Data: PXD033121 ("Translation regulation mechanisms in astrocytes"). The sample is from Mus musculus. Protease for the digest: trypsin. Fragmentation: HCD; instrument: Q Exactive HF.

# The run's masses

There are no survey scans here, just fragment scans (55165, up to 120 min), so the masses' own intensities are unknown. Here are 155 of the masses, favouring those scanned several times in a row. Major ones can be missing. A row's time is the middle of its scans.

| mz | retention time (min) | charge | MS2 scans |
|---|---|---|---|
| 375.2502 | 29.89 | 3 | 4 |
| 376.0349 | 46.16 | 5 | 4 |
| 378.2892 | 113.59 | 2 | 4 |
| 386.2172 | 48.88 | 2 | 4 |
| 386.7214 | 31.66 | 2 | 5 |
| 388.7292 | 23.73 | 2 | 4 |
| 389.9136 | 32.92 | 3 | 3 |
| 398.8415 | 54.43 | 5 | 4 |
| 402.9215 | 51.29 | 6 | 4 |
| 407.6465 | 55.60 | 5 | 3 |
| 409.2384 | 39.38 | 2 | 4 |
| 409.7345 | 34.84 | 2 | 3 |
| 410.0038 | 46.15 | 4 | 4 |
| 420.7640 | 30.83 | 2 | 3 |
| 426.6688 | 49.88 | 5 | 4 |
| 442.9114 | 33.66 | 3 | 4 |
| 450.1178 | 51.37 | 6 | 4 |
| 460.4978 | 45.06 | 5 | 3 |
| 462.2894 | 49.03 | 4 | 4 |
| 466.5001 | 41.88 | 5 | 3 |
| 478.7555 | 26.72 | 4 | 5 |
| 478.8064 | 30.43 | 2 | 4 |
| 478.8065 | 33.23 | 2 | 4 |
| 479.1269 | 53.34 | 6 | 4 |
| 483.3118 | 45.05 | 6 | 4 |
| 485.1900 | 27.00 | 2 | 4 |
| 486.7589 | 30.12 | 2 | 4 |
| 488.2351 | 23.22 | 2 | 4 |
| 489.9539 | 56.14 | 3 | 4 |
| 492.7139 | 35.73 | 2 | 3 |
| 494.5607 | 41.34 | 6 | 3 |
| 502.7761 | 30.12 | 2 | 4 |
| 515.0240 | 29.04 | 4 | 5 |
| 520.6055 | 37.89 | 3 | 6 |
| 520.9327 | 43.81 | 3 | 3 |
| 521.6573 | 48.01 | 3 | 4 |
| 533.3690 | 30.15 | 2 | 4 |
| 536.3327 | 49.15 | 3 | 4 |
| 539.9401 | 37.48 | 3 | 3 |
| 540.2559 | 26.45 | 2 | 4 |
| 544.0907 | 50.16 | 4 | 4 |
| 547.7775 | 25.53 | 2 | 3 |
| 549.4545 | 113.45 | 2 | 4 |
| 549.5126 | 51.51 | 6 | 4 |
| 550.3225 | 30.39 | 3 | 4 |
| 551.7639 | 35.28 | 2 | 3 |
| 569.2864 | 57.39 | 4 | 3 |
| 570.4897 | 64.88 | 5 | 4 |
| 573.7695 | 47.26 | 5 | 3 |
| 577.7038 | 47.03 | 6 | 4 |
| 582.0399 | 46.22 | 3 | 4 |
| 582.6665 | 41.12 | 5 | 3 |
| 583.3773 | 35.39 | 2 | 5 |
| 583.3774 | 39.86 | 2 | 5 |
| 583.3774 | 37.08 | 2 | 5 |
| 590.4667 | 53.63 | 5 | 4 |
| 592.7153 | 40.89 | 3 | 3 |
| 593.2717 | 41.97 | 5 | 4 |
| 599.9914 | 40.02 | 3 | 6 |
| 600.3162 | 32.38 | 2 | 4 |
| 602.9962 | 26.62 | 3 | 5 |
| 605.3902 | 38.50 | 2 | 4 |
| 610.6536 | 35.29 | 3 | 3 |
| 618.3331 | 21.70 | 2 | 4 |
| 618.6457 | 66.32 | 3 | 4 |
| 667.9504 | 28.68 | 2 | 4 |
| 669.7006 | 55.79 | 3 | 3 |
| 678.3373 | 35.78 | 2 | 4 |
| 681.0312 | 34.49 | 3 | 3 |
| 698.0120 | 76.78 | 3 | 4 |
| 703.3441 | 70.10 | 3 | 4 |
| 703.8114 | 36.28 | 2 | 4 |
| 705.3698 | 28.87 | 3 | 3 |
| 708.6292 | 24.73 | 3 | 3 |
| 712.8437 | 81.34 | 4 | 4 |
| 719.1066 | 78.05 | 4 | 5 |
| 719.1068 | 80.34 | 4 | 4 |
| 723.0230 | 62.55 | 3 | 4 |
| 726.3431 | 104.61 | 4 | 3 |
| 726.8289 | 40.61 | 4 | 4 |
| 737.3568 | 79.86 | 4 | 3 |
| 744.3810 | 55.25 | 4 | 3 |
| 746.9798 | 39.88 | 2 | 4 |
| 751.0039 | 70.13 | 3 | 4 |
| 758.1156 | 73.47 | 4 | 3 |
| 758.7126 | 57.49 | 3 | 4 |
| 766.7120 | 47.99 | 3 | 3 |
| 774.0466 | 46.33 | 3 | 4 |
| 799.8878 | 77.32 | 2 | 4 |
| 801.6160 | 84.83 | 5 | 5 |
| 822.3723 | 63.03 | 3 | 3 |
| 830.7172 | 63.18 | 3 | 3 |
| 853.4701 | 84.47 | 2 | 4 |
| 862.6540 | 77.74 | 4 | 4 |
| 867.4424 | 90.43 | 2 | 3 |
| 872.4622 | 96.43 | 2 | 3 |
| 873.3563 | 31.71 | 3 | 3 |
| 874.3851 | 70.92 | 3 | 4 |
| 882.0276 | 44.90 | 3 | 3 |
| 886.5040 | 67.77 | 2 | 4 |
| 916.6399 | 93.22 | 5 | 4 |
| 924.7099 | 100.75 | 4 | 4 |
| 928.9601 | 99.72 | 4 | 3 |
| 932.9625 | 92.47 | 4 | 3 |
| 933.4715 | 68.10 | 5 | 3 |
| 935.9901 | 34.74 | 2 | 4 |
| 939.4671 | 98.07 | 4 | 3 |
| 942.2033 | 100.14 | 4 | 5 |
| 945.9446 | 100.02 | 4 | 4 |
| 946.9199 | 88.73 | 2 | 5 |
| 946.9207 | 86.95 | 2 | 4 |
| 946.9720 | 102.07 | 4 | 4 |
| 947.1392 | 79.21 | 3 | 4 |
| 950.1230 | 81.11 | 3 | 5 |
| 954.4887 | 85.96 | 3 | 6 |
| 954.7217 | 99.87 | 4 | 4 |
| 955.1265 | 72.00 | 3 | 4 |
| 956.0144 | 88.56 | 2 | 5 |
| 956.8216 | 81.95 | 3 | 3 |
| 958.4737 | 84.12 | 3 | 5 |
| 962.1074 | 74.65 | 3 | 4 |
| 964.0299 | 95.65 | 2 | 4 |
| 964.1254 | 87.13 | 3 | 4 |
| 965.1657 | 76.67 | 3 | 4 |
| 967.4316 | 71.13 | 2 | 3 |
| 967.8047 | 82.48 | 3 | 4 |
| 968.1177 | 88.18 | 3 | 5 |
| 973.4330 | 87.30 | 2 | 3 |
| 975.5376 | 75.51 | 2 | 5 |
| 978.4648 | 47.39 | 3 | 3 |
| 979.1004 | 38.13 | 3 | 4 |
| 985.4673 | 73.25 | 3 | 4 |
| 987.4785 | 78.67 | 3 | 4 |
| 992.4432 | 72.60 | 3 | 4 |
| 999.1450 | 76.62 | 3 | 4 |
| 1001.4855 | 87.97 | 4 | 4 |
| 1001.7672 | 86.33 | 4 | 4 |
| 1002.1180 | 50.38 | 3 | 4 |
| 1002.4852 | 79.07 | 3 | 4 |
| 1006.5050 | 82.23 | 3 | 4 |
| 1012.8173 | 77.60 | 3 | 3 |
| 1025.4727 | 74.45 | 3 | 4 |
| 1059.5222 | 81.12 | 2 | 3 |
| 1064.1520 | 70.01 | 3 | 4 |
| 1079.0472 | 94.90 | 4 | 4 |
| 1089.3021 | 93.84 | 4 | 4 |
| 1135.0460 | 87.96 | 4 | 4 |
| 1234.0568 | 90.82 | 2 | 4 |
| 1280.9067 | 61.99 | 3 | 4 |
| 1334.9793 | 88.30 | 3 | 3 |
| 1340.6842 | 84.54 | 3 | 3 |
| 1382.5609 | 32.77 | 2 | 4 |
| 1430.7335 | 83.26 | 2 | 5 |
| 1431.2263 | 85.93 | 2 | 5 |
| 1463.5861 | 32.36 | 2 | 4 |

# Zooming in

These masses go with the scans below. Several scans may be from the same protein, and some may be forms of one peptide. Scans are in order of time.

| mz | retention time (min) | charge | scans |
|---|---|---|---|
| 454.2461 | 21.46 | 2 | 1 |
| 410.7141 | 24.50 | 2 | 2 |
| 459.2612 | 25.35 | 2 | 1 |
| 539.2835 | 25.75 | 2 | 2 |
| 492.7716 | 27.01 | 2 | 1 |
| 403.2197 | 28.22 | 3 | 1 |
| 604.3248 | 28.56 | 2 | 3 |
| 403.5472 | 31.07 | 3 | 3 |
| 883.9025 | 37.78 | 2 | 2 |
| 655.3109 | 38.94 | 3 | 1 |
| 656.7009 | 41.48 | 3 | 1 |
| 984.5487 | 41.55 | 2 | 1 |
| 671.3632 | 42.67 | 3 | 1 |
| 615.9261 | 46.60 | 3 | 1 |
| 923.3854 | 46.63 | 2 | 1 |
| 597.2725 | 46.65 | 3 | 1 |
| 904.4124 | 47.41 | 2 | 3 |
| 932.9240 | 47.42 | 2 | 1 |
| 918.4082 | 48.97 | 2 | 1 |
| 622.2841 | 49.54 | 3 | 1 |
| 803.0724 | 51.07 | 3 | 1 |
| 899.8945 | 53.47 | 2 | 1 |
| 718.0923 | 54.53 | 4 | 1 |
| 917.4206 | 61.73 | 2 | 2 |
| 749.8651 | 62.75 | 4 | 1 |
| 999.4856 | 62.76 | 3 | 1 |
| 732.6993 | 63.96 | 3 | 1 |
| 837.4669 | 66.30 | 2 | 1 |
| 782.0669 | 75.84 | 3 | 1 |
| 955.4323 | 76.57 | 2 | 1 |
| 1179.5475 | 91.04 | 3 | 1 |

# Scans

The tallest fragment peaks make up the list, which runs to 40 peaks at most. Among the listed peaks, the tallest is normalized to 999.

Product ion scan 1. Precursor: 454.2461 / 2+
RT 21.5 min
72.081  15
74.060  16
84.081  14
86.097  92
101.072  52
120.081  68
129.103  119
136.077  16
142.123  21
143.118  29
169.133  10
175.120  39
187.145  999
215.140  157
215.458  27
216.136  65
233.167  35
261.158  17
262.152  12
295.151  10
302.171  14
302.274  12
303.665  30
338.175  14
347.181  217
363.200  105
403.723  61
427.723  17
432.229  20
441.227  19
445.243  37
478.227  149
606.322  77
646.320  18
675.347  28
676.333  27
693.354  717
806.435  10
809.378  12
Fragment assignments:
| m/z | ion |
|---|---|
| 175.120 | y1 |
| 262.152 | y2 |
| 363.200 | y3 |
| 478.227 | y4 |
| 606.322 | y5 |
| 303.665 | y5^2 |
| 693.354 | y6 |
| 347.181 | y6^2 |
| 806.435 | y7 |
| 403.723 | y7^2 |
| 215.140 | b2 |
| 302.171 | b3 |
| 295.151 | y5-NH3^2 |
| 675.347 | y6-H2O |
| 676.333 | y6-NH3 |
| 338.175 | y6-H2O^2 |
| 74.060 | a1 |
| 187.145 | a2 |
| 445.243 | precursor-H2O^2 |
| 216.136 | SK internal |
| 84.081 | imm(K-NH3) |
| 86.097 | imm(L/I) |
Candidates:
1. TISKDTSR (firm)
From: Immunoglobulin heavy variable V8-12 (Ighv8-12, A0A0G2JDE1)

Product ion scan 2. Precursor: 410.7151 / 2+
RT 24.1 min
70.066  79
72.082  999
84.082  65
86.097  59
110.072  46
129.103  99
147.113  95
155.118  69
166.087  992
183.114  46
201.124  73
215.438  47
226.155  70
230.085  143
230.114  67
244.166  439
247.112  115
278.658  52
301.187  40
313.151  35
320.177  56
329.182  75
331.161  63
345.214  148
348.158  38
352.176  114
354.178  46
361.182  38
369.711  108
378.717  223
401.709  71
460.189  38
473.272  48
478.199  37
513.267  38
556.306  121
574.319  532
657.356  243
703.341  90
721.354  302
Fragment assignments:
| m/z | ion |
|---|---|
| 147.113 | y1 |
| 244.166 | y2 |
| 345.214 | y3 |
| 473.272 | y4 |
| 574.319 | y5 |
| 721.354 | y6 |
| 361.182 | y6^2 |
| 247.112 | b2 |
| 348.158 | b3 |
| 129.103 | y1-H2O |
| 226.155 | y2-H2O |
| 556.306 | y5-H2O |
| 278.658 | y5-H2O^2 |
| 657.356 | y6-CH4SO |
| 703.341 | y6-H2O |
| 329.182 | y6-CH4SO^2 |
| 352.176 | y6-H2O^2 |
| 183.114 | b2-CH4SO |
| 513.267 | b5-CH4SO |
| 378.717 | precursor-CH4SO^2 |
| 401.709 | precursor-H2O^2 |
| 230.114 | TQ internal |
| 313.151 | TQT-H2O internal |
| 331.161 | TQT internal |
| 478.199 | M[+15.9949]TQT internal |
| 70.066 | imm(P) |
| 72.082 | imm(V) |
| 84.082 | imm(K-NH3) |
Candidates:
1. VM[+15.9949]TQTPK (firm)
From: MAb 6H10 light chain (LC, A0A0U5BC76)

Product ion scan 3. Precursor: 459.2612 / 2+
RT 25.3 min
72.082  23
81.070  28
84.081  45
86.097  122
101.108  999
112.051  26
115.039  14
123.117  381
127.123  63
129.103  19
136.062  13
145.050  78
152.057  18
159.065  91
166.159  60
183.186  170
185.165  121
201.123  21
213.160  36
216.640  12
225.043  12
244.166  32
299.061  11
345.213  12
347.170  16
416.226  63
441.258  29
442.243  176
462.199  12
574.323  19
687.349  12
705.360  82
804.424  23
Relative to scan 2, this peptide measures about 97.09 Da heavier. Shared peaks include that scan's y2, y3 and y5.
Fragment assignments:
| m/z | ion |
|---|---|
| 244.166 | y2 |
| 345.213 | y3 |
| 574.323 | y5 |
| 705.360 | y6 |
| 804.424 | y7 |
| 213.160 | b2 |
| 129.103 | y1-H2O |
| 687.349 | y6-H2O |
| 185.165 | a2 |
| 72.082 | imm(V) |
| 84.081 | imm(K-NH3) |
| 86.097 | imm(L/I) |
| 101.108 | imm(K) |
Candidates:
1. IVMTQTPK (good)
From: MAb 6H10 light chain (LC, A0A0U5BC76)

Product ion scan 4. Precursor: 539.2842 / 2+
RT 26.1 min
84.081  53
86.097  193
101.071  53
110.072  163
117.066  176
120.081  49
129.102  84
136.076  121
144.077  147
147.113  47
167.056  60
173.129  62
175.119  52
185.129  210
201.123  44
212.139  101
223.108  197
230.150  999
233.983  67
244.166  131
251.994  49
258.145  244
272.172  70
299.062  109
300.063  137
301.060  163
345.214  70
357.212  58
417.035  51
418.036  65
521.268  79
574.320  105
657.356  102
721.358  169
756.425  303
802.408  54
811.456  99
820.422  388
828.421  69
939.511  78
Compared with scan 2, this peptide measures about 257.14 Da heavier. Shared peaks include scan 2's y1, y2, y3, y5 and y6.
Fragment assignments:
| m/z | ion |
|---|---|
| 147.113 | y1 |
| 244.166 | y2 |
| 345.214 | y3 |
| 574.320 | y5 |
| 721.358 | y6 |
| 820.422 | y7 |
| 258.145 | b3 |
| 357.212 | b4 |
| 129.102 | y1-H2O |
| 657.356 | y6-CH4SO |
| 756.425 | y7-CH4SO |
| 802.408 | y7-H2O |
| 117.066 | a2 |
| 230.150 | a3 |
| 173.129 | SI-CO internal |
| 201.123 | SI internal |
| 84.081 | imm(K-NH3) |
| 86.097 | imm(L/I) |
| 101.071 | imm(Q) |
Candidates:
1. GSIVM[+15.9949]TQTPK (firm)
From: MAb 6H10 light chain (LC, A0A0U5BC76)

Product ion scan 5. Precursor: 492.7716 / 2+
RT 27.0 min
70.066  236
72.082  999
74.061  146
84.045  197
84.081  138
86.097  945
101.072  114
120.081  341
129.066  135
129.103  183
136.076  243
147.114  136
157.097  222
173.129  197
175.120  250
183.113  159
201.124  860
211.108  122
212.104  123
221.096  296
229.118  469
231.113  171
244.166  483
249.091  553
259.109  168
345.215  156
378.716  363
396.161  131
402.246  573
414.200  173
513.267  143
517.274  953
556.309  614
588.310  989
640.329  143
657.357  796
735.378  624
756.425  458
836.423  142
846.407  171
Fragment assignments:
| m/z | ion |
|---|---|
| 147.114 | y1 |
| 244.166 | y2 |
| 556.309 | y6 |
| 756.425 | y8 |
| 378.716 | y8^2 |
| 229.118 | b2 |
| 129.103 | y1-H2O |
| 211.108 | b2-H2O |
| 201.124 | a2 |
| 70.066 | imm(P) |
| 72.082 | imm(V) |
| 84.081 | imm(K-NH3) |
| 86.097 | imm(L/I) |
Candidates:
1. [+42.0106]-SVSIPSGAPK (speculative)
From: Eukaryotic peptide chain release factor GTP-binding subunit ERF3B (Gspt2, Q149F3), if the peptide is right

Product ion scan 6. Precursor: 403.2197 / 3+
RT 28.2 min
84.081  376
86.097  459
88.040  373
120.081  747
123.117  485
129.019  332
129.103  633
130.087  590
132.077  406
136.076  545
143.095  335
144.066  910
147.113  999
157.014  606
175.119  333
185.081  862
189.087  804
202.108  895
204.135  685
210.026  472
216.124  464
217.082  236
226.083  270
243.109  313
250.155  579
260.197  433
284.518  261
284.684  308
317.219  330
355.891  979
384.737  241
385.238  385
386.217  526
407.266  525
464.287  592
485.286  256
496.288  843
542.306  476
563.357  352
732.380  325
Fragment assignments:
| m/z | ion |
|---|---|
| 147.113 | y1 |
| 260.197 | y2 |
| 407.266 | y3 |
| 204.135 | y3^2 |
| 496.288 | y8^2 |
| 217.082 | b2 |
| 129.103 | y1-H2O |
| 130.087 | y1-NH3 |
| 88.040 | a1 |
| 189.087 | a2 |
| 84.081 | imm(K-NH3) |
| 86.097 | imm(L/I) |
| 120.081 | imm(F) |
Candidates:
1. DTSRNQVFLK (good)
From: Immunoglobulin heavy variable V8-12 (Ighv8-12, A0A0G2JDE1)

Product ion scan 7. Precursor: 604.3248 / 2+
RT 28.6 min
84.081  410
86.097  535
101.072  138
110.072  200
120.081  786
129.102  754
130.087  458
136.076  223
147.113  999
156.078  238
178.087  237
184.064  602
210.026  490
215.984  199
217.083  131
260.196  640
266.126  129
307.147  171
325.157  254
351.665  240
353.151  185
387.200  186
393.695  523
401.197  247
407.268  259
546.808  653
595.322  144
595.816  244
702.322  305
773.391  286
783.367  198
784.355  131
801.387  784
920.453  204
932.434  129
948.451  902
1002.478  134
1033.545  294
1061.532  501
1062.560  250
The same neutral mass as scan 6, at another charge and at about the same time. Shared peaks include that scan's b2, y1, y2 and y3.
Fragment assignments:
| m/z | ion |
|---|---|
| 147.113 | y1 |
| 260.196 | y2 |
| 407.268 | y3 |
| 546.808 | y9^2 |
| 217.083 | b2 |
| 702.322 | b6 |
| 351.665 | b6^2 |
| 801.387 | b7 |
| 401.197 | b7^2 |
| 948.451 | b8 |
| 1061.532 | b9 |
| 129.102 | y1-H2O |
| 130.087 | y1-NH3 |
| 783.367 | b7-H2O |
| 784.355 | b7-NH3 |
| 773.391 | a7 |
| 1033.545 | a9 |
| 595.322 | precursor-H2O^2 |
| 595.816 | precursor-NH3^2 |
| 84.081 | imm(K-NH3) |
| 86.097 | imm(L/I) |
| 101.072 | imm(Q) |
| 120.081 | imm(F) |
Candidates:
1. DTSRNQVFLK (firm)
From: Immunoglobulin heavy variable V8-12 (Ighv8-12, A0A0G2JDE1)

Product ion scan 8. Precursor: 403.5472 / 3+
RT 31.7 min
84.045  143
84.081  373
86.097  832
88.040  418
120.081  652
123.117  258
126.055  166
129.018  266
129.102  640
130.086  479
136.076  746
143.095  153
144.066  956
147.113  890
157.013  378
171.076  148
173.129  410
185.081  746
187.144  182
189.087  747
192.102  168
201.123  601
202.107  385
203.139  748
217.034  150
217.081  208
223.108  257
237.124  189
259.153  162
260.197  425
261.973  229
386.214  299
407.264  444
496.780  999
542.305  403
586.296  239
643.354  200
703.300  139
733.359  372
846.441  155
Relative to scan 6, this peptide measures about 0.98 Da heavier. The peaks in common include that scan's b2, y1, y2 and y3. Moved by the same mass, divided by the ion's charge: that scan's y8^2 to 496.780.
Fragment assignments:
| m/z | ion |
|---|---|
| 147.113 | y1 |
| 260.197 | y2 |
| 407.264 | y3 |
| 496.780 | y8^2 |
| 217.081 | b2 |
| 703.300 | b6 |
| 129.102 | y1-H2O |
| 130.086 | y1-NH3 |
| 88.040 | a1 |
| 189.087 | a2 |
| 84.045 | imm(Q-NH3) |
| 84.081 | imm(K-NH3) |
| 86.097 | imm(L/I) |
| 120.081 | imm(F) |
Candidates:
1. DTSRN[+0.9840]QVFLK (fair)
2. DTSRNQ[+0.9840]VFLK (speculative)
From: Immunoglobulin heavy variable V8-12 (Ighv8-12, A0A0G2JDE1)

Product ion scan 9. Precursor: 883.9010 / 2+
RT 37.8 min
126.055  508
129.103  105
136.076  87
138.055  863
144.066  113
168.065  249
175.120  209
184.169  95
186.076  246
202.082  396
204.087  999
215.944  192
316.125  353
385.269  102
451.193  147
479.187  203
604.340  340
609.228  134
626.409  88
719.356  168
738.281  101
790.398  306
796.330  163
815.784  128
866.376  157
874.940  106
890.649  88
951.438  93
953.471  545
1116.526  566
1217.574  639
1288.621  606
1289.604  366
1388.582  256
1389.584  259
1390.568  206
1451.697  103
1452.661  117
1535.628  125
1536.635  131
Fragment assignments:
| m/z | ion |
|---|---|
| 175.120 | y1 |
| 604.340 | y5 |
| 719.356 | y6 |
| 790.398 | y7 |
| 953.471 | y8 |
| 1116.526 | y9 |
| 1217.574 | y10 |
| 1288.621 | y11 |
| 1451.697 | y12 |
| 202.082 | b2 |
| 316.125 | b3 |
| 479.187 | b4 |
| 796.330 | b7-H2O |
| 451.193 | a4 |
| 136.076 | imm(Y) |
Candidates:
1. SNNYATYYADSVKDR (firm)
From: Igh protein (Igh, Q66K04)

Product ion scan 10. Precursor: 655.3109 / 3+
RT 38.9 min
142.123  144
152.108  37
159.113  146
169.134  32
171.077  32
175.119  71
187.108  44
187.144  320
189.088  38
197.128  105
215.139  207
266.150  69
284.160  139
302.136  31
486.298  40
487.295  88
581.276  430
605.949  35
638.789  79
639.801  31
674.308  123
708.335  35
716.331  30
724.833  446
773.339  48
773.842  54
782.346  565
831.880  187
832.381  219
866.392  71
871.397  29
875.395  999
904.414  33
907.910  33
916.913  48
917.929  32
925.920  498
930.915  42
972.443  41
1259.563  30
Fragment assignments:
| m/z | ion |
|---|---|
| 175.119 | y1 |
| 581.276 | y9^2 |
| 638.789 | y10^2 |
| 674.308 | y11^2 |
| 724.833 | y12^2 |
| 782.346 | y13^2 |
| 831.880 | y14^2 |
| 875.395 | y15^2 |
| 925.920 | y16^2 |
| 215.139 | b2 |
| 972.443 | y7-NH3 |
| 773.339 | y13-H2O^2 |
| 866.392 | y15-H2O^2 |
| 916.913 | y16-H2O^2 |
| 197.128 | b2-H2O |
| 284.160 | b3-H2O |
| 187.144 | a2 |
| 159.113 | SV-CO internal |
| 171.077 | TS-H2O internal |
| 187.108 | SV internal |
| 189.088 | TS internal |
| 302.136 | SVD internal |
| 773.842 | y13-H2O^2 iso1 |
| 832.381 | y14^2 iso1 |
Candidates:
1. ITSVDTADTATYYC[+57.0215]ARR (firm)
From: Immunoglobulin heavy variable V8-12 (Ighv8-12, A0A0G2JDE1)

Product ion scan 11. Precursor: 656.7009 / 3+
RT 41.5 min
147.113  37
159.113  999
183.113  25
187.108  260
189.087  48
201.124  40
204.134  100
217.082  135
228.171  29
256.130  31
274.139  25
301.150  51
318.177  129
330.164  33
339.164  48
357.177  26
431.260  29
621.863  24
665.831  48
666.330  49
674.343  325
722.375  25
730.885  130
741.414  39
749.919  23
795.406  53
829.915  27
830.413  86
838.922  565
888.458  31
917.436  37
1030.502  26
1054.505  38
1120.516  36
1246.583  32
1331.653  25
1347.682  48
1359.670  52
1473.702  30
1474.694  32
Fragment assignments:
| m/z | ion |
|---|---|
| 147.113 | y1 |
| 621.863 | y13^2 |
| 749.919 | y15^2 |
| 357.177 | b3 |
| 228.171 | y2-H2O |
| 741.414 | y15-NH3^2 |
| 339.164 | b3-H2O |
| 795.406 | b7-H2O |
| 201.124 | a2 |
Candidates:
1. EVQLQQSGTVLARPGASVK (tentative)
From: a variant or close relative of Monoclonal 11D8 anti-human butyrylcholinesterase (BChE) heavy chain (A0A0M4KM70), if the peptide is right

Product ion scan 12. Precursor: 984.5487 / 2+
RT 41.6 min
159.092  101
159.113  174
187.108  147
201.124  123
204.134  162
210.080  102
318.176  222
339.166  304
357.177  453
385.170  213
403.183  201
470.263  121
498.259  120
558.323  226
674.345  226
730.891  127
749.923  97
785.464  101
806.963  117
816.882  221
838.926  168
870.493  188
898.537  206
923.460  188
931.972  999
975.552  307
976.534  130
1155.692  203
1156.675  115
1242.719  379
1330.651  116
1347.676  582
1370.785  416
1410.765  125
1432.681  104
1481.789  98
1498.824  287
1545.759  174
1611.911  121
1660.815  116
Fragment assignments:
| m/z | ion |
|---|---|
| 558.323 | y6 |
| 785.464 | y8 |
| 898.537 | y9 |
| 1155.692 | y12 |
| 1242.719 | y13 |
| 1370.785 | y14 |
| 1498.824 | y15 |
| 749.923 | y15^2 |
| 1611.911 | y16 |
| 870.493 | y17^2 |
| 357.177 | b3 |
| 470.263 | b4 |
| 1410.765 | b13 |
| 1481.789 | y15-NH3 |
| 339.166 | b3-H2O |
| 201.124 | a2 |
| 975.552 | precursor-H2O^2 |
| 159.113 | SV-CO internal |
| 187.108 | SV internal |
Candidates:
1. EVQLQQSGTVLARPGASVK (firm)
From: a variant or close relative of Monoclonal 11D8 anti-human butyrylcholinesterase (BChE) heavy chain (A0A0M4KM70)

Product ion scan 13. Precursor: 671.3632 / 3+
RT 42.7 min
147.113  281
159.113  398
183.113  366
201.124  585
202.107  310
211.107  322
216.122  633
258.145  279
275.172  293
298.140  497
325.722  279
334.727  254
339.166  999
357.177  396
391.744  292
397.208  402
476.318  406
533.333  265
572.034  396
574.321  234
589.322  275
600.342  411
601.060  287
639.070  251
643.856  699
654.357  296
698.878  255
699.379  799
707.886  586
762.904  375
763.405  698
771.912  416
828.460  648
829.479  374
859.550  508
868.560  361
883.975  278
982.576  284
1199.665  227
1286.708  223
Fragment assignments:
| m/z | ion |
|---|---|
| 147.113 | y1 |
| 574.321 | y6 |
| 829.479 | y8 |
| 1199.665 | y12 |
| 600.342 | y12^2 |
| 1286.708 | y13 |
| 643.856 | y13^2 |
| 707.886 | y14^2 |
| 771.912 | y15^2 |
| 828.460 | y16^2 |
| 357.177 | b3 |
| 698.878 | y14-H2O^2 |
| 699.379 | y14-NH3^2 |
| 762.904 | y15-H2O^2 |
| 763.405 | y15-NH3^2 |
| 883.975 | y17-NH3^2 |
| 211.107 | b2-H2O |
| 339.166 | b3-H2O |
| 201.124 | a2 |
Candidates:
1. Q[+0.9840]VQLQQSGAELVRPGSSVK (good)
From: a variant or close relative of Monoclonal 11D8 anti-human butyrylcholinesterase (BChE) heavy chain (A0A0M4KM70)

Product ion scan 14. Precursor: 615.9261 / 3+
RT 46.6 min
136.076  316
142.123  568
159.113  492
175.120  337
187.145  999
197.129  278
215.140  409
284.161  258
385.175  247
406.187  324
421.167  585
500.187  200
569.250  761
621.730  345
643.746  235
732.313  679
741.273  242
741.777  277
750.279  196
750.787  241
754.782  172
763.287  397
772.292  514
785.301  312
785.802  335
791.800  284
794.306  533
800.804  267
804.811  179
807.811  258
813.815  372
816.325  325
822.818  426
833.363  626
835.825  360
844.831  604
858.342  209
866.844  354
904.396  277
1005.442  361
Against scan 10, this peptide measures about 118.15 Da lighter. Shared peaks include scan 10's b2 and y1. Shifted by that mass, divided by the ion's charge: scan 10's y15^2 to 816.325 (y14^2 here), y16^2 to 866.844 (y15^2 here).
Fragment assignments:
| m/z | ion |
|---|---|
| 175.120 | y1 |
| 406.187 | y3 |
| 569.250 | y4 |
| 732.313 | y5 |
| 833.363 | y6 |
| 904.396 | y7 |
| 1005.442 | y8 |
| 816.325 | y14^2 |
| 866.844 | y15^2 |
| 215.140 | b2 |
| 807.811 | y14-NH3^2 |
| 197.129 | b2-H2O |
| 284.161 | b3-H2O |
| 187.145 | a2 |
| 136.076 | imm(Y) |
Candidates:
1. ITSVDTADTATYYC[+57.0215]AR and a calcium ion in place of two protons (+37.947 Da), position not fixed by the fragments (good)
From: Immunoglobulin heavy variable V8-12 (Ighv8-12, A0A0G2JDE1)

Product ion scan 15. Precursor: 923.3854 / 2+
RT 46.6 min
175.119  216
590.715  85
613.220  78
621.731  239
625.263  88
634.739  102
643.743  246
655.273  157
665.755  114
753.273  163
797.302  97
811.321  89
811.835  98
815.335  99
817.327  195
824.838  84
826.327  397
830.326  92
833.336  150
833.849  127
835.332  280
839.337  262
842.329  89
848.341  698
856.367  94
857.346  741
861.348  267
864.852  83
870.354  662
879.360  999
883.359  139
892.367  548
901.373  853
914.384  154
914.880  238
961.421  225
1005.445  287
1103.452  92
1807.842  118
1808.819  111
Fragment assignments:
| m/z | ion |
|---|---|
| 175.119 | y1 |
| 1005.445 | y8 |
| 655.273 | b6 |
| 815.335 | y6-H2O |
| 1103.452 | y9-NH3 |
| 914.384 | precursor-H2O^2 |
| 914.880 | precursor-NH3^2 |
Candidates:
1. ITSVDTADTATYYC[+57.0215]AR plus a calcium ion in place of two protons (+37.947 Da), site not determined (tentative)
From: Immunoglobulin heavy variable V8-12 (Ighv8-12, A0A0G2JDE1), if the peptide is right

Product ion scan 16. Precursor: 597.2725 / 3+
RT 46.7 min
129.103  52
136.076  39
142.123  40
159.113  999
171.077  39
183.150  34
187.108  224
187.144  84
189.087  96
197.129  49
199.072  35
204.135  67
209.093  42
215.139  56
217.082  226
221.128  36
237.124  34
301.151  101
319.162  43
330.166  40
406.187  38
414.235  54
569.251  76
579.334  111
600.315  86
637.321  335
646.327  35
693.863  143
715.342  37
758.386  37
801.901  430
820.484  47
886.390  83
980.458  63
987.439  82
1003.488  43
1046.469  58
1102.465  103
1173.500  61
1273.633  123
Fragment assignments:
| m/z | ion |
|---|---|
| 406.187 | y3 |
| 569.251 | y4 |
| 886.390 | y7 |
| 987.439 | y8 |
| 1102.465 | y9 |
| 1173.500 | y10 |
| 215.139 | b2 |
| 197.129 | b2-H2O |
| 187.144 | a2 |
| 136.076 | imm(Y) |
Candidates:
1. ITSVDTADTAT[-18.0106]YYC[+57.0215]AR (speculative)
From: Immunoglobulin heavy variable V8-12 (Ighv8-12, A0A0G2JDE1), if the peptide is right

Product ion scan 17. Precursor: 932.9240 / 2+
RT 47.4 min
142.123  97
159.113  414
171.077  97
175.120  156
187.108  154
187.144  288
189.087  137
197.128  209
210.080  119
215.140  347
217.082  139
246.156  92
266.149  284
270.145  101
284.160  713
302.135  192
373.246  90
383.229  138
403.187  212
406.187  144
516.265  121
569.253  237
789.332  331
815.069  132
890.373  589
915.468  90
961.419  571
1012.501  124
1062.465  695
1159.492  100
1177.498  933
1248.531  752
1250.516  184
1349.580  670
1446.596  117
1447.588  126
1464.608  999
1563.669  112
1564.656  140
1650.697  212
Fragment assignments: -
Candidates: unidentified

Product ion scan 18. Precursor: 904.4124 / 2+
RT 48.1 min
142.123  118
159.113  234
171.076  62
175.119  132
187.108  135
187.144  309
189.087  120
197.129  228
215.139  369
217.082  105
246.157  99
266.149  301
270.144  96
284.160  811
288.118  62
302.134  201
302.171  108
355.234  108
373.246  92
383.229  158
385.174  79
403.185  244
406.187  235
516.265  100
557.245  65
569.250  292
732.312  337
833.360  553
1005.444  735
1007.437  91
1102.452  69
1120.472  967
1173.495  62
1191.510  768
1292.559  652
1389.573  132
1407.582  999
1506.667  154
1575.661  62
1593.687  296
Relative to scan 14, the neutral mass is about 37.95 Da lighter. Recurring here: scan 14's b2, y1, y3, y4, y5, y6 and y8.
Fragment assignments:
| m/z | ion |
|---|---|
| 175.119 | y1 |
| 246.157 | y2 |
| 406.187 | y3 |
| 569.250 | y4 |
| 732.312 | y5 |
| 833.360 | y6 |
| 1005.444 | y8 |
| 1120.472 | y9 |
| 1191.510 | y10 |
| 1292.559 | y11 |
| 1407.582 | y12 |
| 1593.687 | y14 |
| 215.139 | b2 |
| 302.171 | b3 |
| 516.265 | b5 |
| 1102.452 | y9-H2O |
| 1173.495 | y10-H2O |
| 1389.573 | y12-H2O |
| 1575.661 | y14-H2O |
| 197.129 | b2-H2O |
| 284.160 | b3-H2O |
| 383.229 | b4-H2O |
| 187.144 | a2 |
| 159.113 | SV-CO internal |
| 171.076 | TS-H2O internal |
| 187.108 | SV internal |
| 189.087 | TS internal |
| 217.082 | DT internal |
| 288.118 | DTA internal |
| 302.134 | SVD internal |
| 403.185 | TSVD internal |
Candidates:
1. ITSVDTADTATYYC[+57.0215]AR (firm)
From: Immunoglobulin heavy variable V8-12 (Ighv8-12, A0A0G2JDE1)

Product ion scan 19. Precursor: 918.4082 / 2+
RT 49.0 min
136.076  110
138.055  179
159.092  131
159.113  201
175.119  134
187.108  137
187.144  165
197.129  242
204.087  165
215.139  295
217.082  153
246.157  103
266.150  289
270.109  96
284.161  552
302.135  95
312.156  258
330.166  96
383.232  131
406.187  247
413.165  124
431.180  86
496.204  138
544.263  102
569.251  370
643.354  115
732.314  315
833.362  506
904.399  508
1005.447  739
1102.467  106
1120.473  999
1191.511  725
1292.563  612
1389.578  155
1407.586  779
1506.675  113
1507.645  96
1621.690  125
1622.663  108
Against scan 18, the neutral mass is about 27.99 Da heavier. Recurring here: that scan's y4, y5, y6, y8, y9, y10, y11 and y12. Moved by the same mass: that scan's b3 to 330.166, b5 to 544.263, y14 to 1621.690.
Fragment assignments:
| m/z | ion |
|---|---|
| 175.119 | y1 |
| 246.157 | y2 |
| 406.187 | y3 |
| 569.251 | y4 |
| 732.314 | y5 |
| 833.362 | y6 |
| 904.399 | y7 |
| 1005.447 | y8 |
| 1120.473 | y9 |
| 1191.511 | y10 |
| 1292.563 | y11 |
| 1407.586 | y12 |
| 1621.690 | y14 |
| 215.139 | b2 |
| 330.166 | b3 |
| 544.263 | b5 |
| 1102.467 | y9-H2O |
| 1389.578 | y12-H2O |
| 197.129 | b2-H2O |
| 312.156 | b3-H2O |
| 187.144 | a2 |
| 217.082 | TS[+27.9949] internal |
| 431.180 | TS[+27.9949]VD internal |
| 136.076 | imm(Y) |
Candidates:
1. ITS[+27.9949]VDTADTATYYC[+57.0215]AR (good)
From: Immunoglobulin heavy variable V8-12 (Ighv8-12, A0A0G2JDE1)

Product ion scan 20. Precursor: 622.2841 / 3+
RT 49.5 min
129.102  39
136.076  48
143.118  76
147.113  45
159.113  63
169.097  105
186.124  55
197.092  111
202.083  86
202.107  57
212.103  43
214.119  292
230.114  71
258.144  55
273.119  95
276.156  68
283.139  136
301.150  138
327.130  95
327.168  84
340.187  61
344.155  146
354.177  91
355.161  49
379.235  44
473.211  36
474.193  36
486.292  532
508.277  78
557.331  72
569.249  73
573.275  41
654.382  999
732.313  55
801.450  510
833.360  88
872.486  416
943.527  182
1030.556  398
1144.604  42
Fragment assignments:
| m/z | ion |
|---|---|
| 569.249 | y4 |
| 732.313 | y5 |
| 833.360 | y6 |
| 136.076 | imm(Y) |
Candidates:
1. LNSVTTEDTATYYC[+57.0215]AR (speculative)
2. [+57.0215]-ITSVDTADTATYYC[+57.0215]AR (speculative)
3. ITSVDTAD[+57.0215]TATYYC[+57.0215]AR (speculative)
4. ITSVD[+57.0215]TADTATYYC[+57.0215]AR (speculative)
From: Igh protein (Igh, Q5U413) (or a close relative), if the peptide is right

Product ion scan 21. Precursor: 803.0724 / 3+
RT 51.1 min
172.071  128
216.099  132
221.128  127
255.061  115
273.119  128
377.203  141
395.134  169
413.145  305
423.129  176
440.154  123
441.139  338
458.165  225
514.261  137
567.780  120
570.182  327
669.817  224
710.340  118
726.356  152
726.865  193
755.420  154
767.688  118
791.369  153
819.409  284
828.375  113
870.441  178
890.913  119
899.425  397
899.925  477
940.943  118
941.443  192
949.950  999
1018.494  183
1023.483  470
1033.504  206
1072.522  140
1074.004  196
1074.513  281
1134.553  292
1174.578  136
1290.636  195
Fragment assignments: -
Candidates: not identified

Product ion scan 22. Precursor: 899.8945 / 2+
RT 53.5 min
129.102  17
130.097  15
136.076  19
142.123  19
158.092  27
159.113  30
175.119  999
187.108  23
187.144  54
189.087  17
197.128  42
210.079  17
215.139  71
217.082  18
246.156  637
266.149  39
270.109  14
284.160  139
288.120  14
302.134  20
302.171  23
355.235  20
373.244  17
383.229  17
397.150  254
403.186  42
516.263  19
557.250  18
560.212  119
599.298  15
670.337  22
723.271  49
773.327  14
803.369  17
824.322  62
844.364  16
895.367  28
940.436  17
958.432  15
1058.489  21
Compared with scan 18, the neutral mass is about 9.04 Da lighter. Recurring here: scan 18's b2, b3, b5, y1 and y2. Moved by the same mass: that scan's y3 to 397.150, y4 to 560.212, y5 to 723.271, y6 to 824.322.
Fragment assignments:
| m/z | ion |
|---|---|
| 175.119 | y1 |
| 246.156 | y2 |
| 397.150 | y3 |
| 560.212 | y4 |
| 723.271 | y5 |
| 824.322 | y6 |
| 895.367 | y7 |
| 215.139 | b2 |
| 302.171 | b3 |
| 516.263 | b5 |
| 158.092 | y1-NH3 |
| 197.128 | b2-H2O |
| 284.160 | b3-H2O |
| 383.229 | b4-H2O |
| 599.298 | b6-H2O |
| 670.337 | b7-H2O |
| 1058.489 | b11-H2O |
| 187.144 | a2 |
| 159.113 | SV-CO internal |
| 187.108 | SV internal |
| 189.087 | TS internal |
| 217.082 | DT internal |
| 270.109 | DTA-H2O internal |
| 288.120 | DTA internal |
| 302.134 | SVD internal |
| 136.076 | imm(Y) |
Candidates:
1. ITSVDTADTATYYC[+47.9847]AR (good)
From: Immunoglobulin heavy variable V8-12 (Ighv8-12, A0A0G2JDE1)

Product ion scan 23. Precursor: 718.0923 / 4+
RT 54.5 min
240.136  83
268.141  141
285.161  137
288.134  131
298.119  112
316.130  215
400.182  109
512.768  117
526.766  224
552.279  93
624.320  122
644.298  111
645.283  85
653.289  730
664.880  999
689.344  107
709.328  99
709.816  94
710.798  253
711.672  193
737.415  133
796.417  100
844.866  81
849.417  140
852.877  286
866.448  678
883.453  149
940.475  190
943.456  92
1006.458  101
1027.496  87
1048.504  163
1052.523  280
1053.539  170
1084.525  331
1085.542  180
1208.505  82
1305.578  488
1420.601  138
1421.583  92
Fragment assignments:
| m/z | ion |
|---|---|
| 644.298 | y5 |
| 852.877 | y15^2 |
| 624.320 | b6 |
| 866.448 | b8 |
| 1052.523 | b9 |
| 526.766 | b9^2 |
| 268.141 | b2-NH3 |
| 849.417 | b8-NH3 |
Candidates:
1. QRPGQGLEWIGQIYPGDGD[+57.0215]TYYNGK (speculative)
2. QRPGQGLEWIGQIYPGD[+57.0215]GDTYYNGK (speculative)
From: a variant or close relative of Monoclonal 11D8 anti-human butyrylcholinesterase (BChE) heavy chain (A0A0M4KM70), if the peptide is right

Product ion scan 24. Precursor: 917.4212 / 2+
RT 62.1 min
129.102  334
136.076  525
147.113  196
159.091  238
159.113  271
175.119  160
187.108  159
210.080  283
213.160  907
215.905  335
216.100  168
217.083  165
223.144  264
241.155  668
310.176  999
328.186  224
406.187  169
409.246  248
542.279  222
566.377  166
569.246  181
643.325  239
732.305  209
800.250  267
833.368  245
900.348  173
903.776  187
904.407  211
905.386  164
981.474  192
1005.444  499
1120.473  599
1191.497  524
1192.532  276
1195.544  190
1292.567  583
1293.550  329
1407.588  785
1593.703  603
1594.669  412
Against scan 18, this peptide measures about 26.02 Da heavier. Shared peaks include scan 18's y5, y6, y8, y9, y10, y11, y12 and y14. Moved by the same mass: scan 18's b2 to 241.155, b3 to 328.186, b5 to 542.279.
Fragment assignments:
| m/z | ion |
|---|---|
| 175.119 | y1 |
| 406.187 | y3 |
| 569.246 | y4 |
| 732.305 | y5 |
| 833.368 | y6 |
| 904.407 | y7 |
| 1005.444 | y8 |
| 1120.473 | y9 |
| 1191.497 | y10 |
| 1292.567 | y11 |
| 1407.588 | y12 |
| 1593.703 | y14 |
| 241.155 | b2 |
| 328.186 | b3 |
| 542.279 | b5 |
| 643.325 | b6 |
| 223.144 | b2-H2O |
| 310.176 | b3-H2O |
| 409.246 | b4-H2O |
| 213.160 | a2 |
| 159.113 | SV-CO internal |
| 187.108 | SV internal |
| 217.083 | DT internal |
| 136.076 | imm(Y) |
Candidates:
1. [+26.0157]-ITSVDTADTATYYC[+57.0215]AR (good)
From: Immunoglobulin heavy variable V8-12 (Ighv8-12, A0A0G2JDE1)

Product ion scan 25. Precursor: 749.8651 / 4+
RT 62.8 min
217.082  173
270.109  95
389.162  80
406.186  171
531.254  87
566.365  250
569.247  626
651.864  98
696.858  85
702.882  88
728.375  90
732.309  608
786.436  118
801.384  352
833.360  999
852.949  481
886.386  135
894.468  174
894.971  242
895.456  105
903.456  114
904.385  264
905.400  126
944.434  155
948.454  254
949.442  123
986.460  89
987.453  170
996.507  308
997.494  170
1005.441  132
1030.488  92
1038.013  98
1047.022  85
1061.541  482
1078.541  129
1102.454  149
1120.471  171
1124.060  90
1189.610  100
Against scan 18, this peptide measures about 1188.62 Da heavier. The peaks in common include scan 18's y3, y4, y5, y6, y8 and y9.
Fragment assignments:
| m/z | ion |
|---|---|
| 406.186 | y3 |
| 569.247 | y4 |
| 732.309 | y5 |
| 833.360 | y6 |
| 904.385 | y7 |
| 1005.441 | y8 |
| 1120.471 | y9 |
| 217.082 | b2 |
| 801.384 | b7 |
| 948.454 | b8 |
| 1061.541 | b9 |
| 1189.610 | b10 |
| 651.864 | b11^2 |
| 852.949 | b15^2 |
| 903.456 | b16^2 |
| 996.507 | b18^2 |
| 1047.022 | b19^2 |
| 389.162 | y3-NH3 |
| 886.386 | y7-H2O |
| 987.453 | y8-H2O |
| 1102.454 | y9-H2O |
| 786.436 | b14-H2O^2 |
| 894.468 | b16-H2O^2 |
| 894.971 | b16-NH3^2 |
| 1038.013 | b19-H2O^2 |
| 1124.060 | b21-H2O^2 |
Candidates:
1. DTSRNQVFLKITSVDTADTATYYC[+57.0215]AR (firm)
From: Immunoglobulin heavy variable V8-12 (Ighv8-12, A0A0G2JDE1)

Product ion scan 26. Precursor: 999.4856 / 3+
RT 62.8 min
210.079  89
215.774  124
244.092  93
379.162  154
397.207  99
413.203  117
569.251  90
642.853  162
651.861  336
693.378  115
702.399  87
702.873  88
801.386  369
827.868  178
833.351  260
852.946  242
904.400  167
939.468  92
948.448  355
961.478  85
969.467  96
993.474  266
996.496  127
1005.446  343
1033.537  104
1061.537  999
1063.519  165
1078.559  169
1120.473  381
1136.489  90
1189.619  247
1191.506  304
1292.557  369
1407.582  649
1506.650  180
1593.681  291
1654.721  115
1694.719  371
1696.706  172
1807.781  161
Same neutral mass as scan 25, in a different charge state and at about the same time. Shared peaks include scan 25's b11^2, b15^2, b18^2, y4, y6, y7, y8 and y9.
Fragment assignments:
| m/z | ion |
|---|---|
| 569.251 | y4 |
| 833.351 | y6 |
| 904.400 | y7 |
| 1005.446 | y8 |
| 1120.473 | y9 |
| 1191.506 | y10 |
| 1292.557 | y11 |
| 1407.582 | y12 |
| 1506.650 | y13 |
| 1593.681 | y14 |
| 1694.719 | y15 |
| 801.386 | b7 |
| 948.448 | b8 |
| 1061.537 | b9 |
| 1189.619 | b10 |
| 651.861 | b11^2 |
| 852.946 | b15^2 |
| 996.496 | b18^2 |
| 642.853 | b11-H2O^2 |
| 693.378 | b12-H2O^2 |
| 1033.537 | a9 |
| 993.474 | precursor-H2O^3 |
Candidates:
1. DTSRNQVFLKITSVDTADTATYYC[+57.0215]AR (firm)
From: Immunoglobulin heavy variable V8-12 (Ighv8-12, A0A0G2JDE1)

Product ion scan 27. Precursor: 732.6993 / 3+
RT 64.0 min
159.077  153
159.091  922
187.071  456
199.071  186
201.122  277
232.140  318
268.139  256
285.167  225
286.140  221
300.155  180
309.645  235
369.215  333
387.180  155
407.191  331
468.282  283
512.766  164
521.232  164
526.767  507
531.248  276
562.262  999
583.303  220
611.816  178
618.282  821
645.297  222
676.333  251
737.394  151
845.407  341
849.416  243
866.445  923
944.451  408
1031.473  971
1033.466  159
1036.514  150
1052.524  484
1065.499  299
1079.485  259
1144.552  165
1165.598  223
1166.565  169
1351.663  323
Fragment assignments: -
Candidates: unknown

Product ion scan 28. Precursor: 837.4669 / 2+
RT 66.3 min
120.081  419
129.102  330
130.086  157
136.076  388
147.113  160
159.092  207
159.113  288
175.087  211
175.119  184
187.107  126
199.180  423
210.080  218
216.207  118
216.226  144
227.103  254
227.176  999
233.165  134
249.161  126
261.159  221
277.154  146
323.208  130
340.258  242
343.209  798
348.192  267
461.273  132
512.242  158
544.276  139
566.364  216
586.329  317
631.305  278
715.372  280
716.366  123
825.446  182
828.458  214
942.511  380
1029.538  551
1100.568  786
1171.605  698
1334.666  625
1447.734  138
Fragment assignments:
| m/z | ion |
|---|---|
| 175.119 | y1 |
| 343.209 | y3 |
| 586.329 | y6 |
| 828.458 | y8 |
| 942.511 | y9 |
| 1029.538 | y10 |
| 1100.568 | y11 |
| 1171.605 | y12 |
| 1334.666 | y13 |
| 1447.734 | y14 |
| 227.176 | b2 |
| 340.258 | b3 |
| 715.372 | y14-H2O^2 |
| 199.180 | a2 |
| 249.161 | IY-CO internal |
| 277.154 | IY internal |
| 348.192 | IYA internal |
| 461.273 | LIYA internal |
| 136.076 | imm(Y) |
Candidates:
1. LLIYAASNVE[+14.0157]SGVPAR (tentative)
From: a variant or close relative of MAb 6H10 light chain (LC, A0A0U5BC76), if the peptide is right

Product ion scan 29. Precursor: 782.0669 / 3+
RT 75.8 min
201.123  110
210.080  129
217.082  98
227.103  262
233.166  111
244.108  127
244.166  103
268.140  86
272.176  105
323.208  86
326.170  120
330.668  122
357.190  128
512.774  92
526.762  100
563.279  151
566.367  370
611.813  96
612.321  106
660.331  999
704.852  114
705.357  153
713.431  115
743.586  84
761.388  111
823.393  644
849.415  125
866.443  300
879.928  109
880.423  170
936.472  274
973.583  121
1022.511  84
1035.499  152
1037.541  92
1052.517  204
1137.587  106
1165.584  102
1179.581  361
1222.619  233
Fragment assignments:
| m/z | ion |
|---|---|
| 563.279 | y6 |
| 660.331 | y7 |
| 330.668 | y7^2 |
| 823.393 | y8 |
| 936.472 | y9 |
| 1179.581 | y11 |
| 866.443 | b8 |
| 1052.517 | b9 |
| 526.762 | b9^2 |
| 1165.584 | b10 |
| 1222.619 | b11 |
| 611.813 | b11^2 |
| 704.852 | b12^2 |
| 761.388 | b13^2 |
| 880.423 | y16-H2O^2 |
| 268.140 | b2-NH3 |
| 849.415 | b8-NH3 |
| 1035.499 | b9-NH3 |
| 244.108 | GW internal |
| 357.190 | WIG internal |
| 612.321 | b11^2 iso1 |
| 705.357 | b12^2 iso1 |
Candidates:
1. QRPGQGLEWIGWIYPGSGNTK (good)
From: Immunoglobulin heavy variable 1-66 (Ighv1-66, A0A075B5X5)

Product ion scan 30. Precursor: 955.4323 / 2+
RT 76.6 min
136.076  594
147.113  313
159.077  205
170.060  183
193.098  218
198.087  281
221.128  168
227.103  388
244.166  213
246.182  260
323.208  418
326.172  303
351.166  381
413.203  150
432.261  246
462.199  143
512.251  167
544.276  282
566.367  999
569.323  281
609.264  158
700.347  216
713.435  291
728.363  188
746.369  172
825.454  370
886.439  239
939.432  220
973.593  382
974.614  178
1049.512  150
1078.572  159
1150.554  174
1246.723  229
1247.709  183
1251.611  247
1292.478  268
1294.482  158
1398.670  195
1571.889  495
Fragment assignments:
| m/z | ion |
|---|---|
| 147.113 | y1 |
| 246.182 | y2 |
| 432.261 | y3 |
| 569.323 | y4 |
| 136.076 | imm(Y) |
Candidates:
1. TSGYTFTSYWM[+15.9949]HWVK (good)
From: a variant or close relative of Monoclonal 11D8 anti-human butyrylcholinesterase (BChE) heavy chain (A0A0M4KM70)

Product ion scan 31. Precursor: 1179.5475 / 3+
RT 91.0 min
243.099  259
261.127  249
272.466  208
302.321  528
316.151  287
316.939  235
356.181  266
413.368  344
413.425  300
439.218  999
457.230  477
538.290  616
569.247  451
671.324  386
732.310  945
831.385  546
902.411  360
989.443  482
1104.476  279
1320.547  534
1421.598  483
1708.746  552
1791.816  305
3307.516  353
Fragment assignments:
| m/z | ion |
|---|---|
| 569.247 | y4 |
| 732.310 | y5 |
| 831.385 | y6 |
| 902.411 | y7 |
| 989.443 | y8 |
| 1104.476 | y9 |
| 1320.547 | y11 |
| 1421.598 | y12 |
| 1708.746 | y15 |
Candidates:
1. GKATLTADTSSSTAYMQLSSLTSEDSAVYYC[+57.0215]AR with an M+1 precursor (fair)
2. GKATLTANTSSSTAYMELSSLTSEDSAVYYC[+57.0215]AR with an M+1 precursor (speculative)
From: Immunoglobulin heavy variable 1-66 (Ighv1-66, A0A075B5X5), if the peptide is right

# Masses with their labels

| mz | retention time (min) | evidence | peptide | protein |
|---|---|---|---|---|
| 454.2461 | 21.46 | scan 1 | TISKDTSR | Ighv8-12 |
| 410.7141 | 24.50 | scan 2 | VM[+15.9949]TQTPK | MAb 6H10 light chain (A0A0U5BC76) |
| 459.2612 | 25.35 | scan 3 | IVMTQTPK | MAb 6H10 light chain (A0A0U5BC76) |
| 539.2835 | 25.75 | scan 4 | GSIVM[+15.9949]TQTPK | MAb 6H10 light chain (A0A0U5BC76) |
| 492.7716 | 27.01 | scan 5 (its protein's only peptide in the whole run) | [+42.0106]-SVSIPSGAPK (only a guess) | Gspt2, if the peptide is right (rests on one peptide) |
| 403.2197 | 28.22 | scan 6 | DTSRNQVFLK | Ighv8-12 |
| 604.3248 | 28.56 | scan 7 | DTSRNQVFLK | Ighv8-12 |
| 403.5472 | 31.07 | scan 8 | DTSRN[+0.9840]QVFLK (site uncertain) | Ighv8-12 |
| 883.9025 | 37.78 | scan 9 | SNNYATYYADSVKDR | Igh |
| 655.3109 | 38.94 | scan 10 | ITSVDTADTATYYC[+57.0215]ARR | Ighv8-12 |
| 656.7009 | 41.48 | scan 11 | EVQLQQSGTVLARPGASVK (uncertain) | a variant or close relative of Monoclonal 11D8 anti-human butyrylcholinesterase (BChE) heavy chain (A0A0M4KM70), if the peptide is right |
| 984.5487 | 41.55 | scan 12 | EVQLQQSGTVLARPGASVK | a variant or close relative of Monoclonal 11D8 anti-human butyrylcholinesterase (BChE) heavy chain (A0A0M4KM70) |
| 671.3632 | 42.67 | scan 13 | Q[+0.9840]VQLQQSGAELVRPGSSVK | a variant or close relative of Monoclonal 11D8 anti-human butyrylcholinesterase (BChE) heavy chain (A0A0M4KM70) |
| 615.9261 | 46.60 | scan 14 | ITSVDTADTATYYC[+57.0215]AR plus a calcium ion in place of two protons (+37.947 Da), site not determined | Ighv8-12 |
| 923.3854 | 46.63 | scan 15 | ITSVDTADTATYYC[+57.0215]AR and a calcium ion in place of two protons (+37.947 Da), position not fixed by the fragments (only a guess) | Ighv8-12, if the peptide is right |
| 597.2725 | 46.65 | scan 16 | ITSVDTADTAT[-18.0106]YYC[+57.0215]AR (only a guess) | Ighv8-12, if the peptide is right |
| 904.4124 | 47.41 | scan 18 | ITSVDTADTATYYC[+57.0215]AR | Ighv8-12 |
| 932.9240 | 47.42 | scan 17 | no label | - |
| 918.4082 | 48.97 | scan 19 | ITS[+27.9949]VDTADTATYYC[+57.0215]AR | Ighv8-12 |
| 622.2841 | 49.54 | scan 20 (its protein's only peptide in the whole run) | LNSVTTEDTATYYC[+57.0215]AR (only a guess) | Igh (or a close relative), if the peptide is right (rests on one peptide) |
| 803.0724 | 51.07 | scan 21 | no label | - |
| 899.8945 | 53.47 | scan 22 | ITSVDTADTATYYC[+47.9847]AR | Ighv8-12 |
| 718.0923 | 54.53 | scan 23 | QRPGQGLEWIGQIYPGDGD[+57.0215]TYYNGK (only a guess) | a variant or close relative of Monoclonal 11D8 anti-human butyrylcholinesterase (BChE) heavy chain (A0A0M4KM70), if the peptide is right |
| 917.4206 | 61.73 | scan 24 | [+26.0157]-ITSVDTADTATYYC[+57.0215]AR | Ighv8-12 |
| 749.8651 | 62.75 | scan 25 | DTSRNQVFLKITSVDTADTATYYC[+57.0215]AR | Ighv8-12 |
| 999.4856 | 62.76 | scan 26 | DTSRNQVFLKITSVDTADTATYYC[+57.0215]AR | Ighv8-12 |
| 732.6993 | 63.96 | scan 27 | no label | - |
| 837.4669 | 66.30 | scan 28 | LLIYAASNVE[+14.0157]SGVPAR (only a guess) | a variant or close relative of MAb 6H10 light chain (A0A0U5BC76), if the peptide is right |
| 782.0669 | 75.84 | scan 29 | QRPGQGLEWIGWIYPGSGNTK | Ighv1-66 |
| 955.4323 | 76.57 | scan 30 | TSGYTFTSYWM[+15.9949]HWVK | a variant or close relative of Monoclonal 11D8 anti-human butyrylcholinesterase (BChE) heavy chain (A0A0M4KM70) |
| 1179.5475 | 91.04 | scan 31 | GKATLTADTSSSTAYMQLSSLTSEDSAVYYC[+57.0215]AR with an M+1 precursor (uncertain) | Ighv1-66, if the peptide is right |

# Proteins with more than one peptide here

- Scans 1, 6, 7, 8, 10, 14, 18, 19, 22, 24, 25 and 26: 5 peptides of Immunoglobulin heavy variable V8-12 (Ighv8-12, A0A0G2JDE1). These scans cover residues 89-119 of its 119 residues. Scans 15 and 16 may belong here too.
- Scans 2, 3 and 4: 3 peptides of MAb 6H10 light chain (LC, A0A0U5BC76). These scans cover residues 20-29 of its 234 residues. Scan 28 may belong here too.
- Scans 12, 13 and 30: 3 peptides of Monoclonal 11D8 anti-human butyrylcholinesterase (BChE) heavy chain (A0A0M4KM70) or of its close relatives. Scans 11 and 23 may belong here too.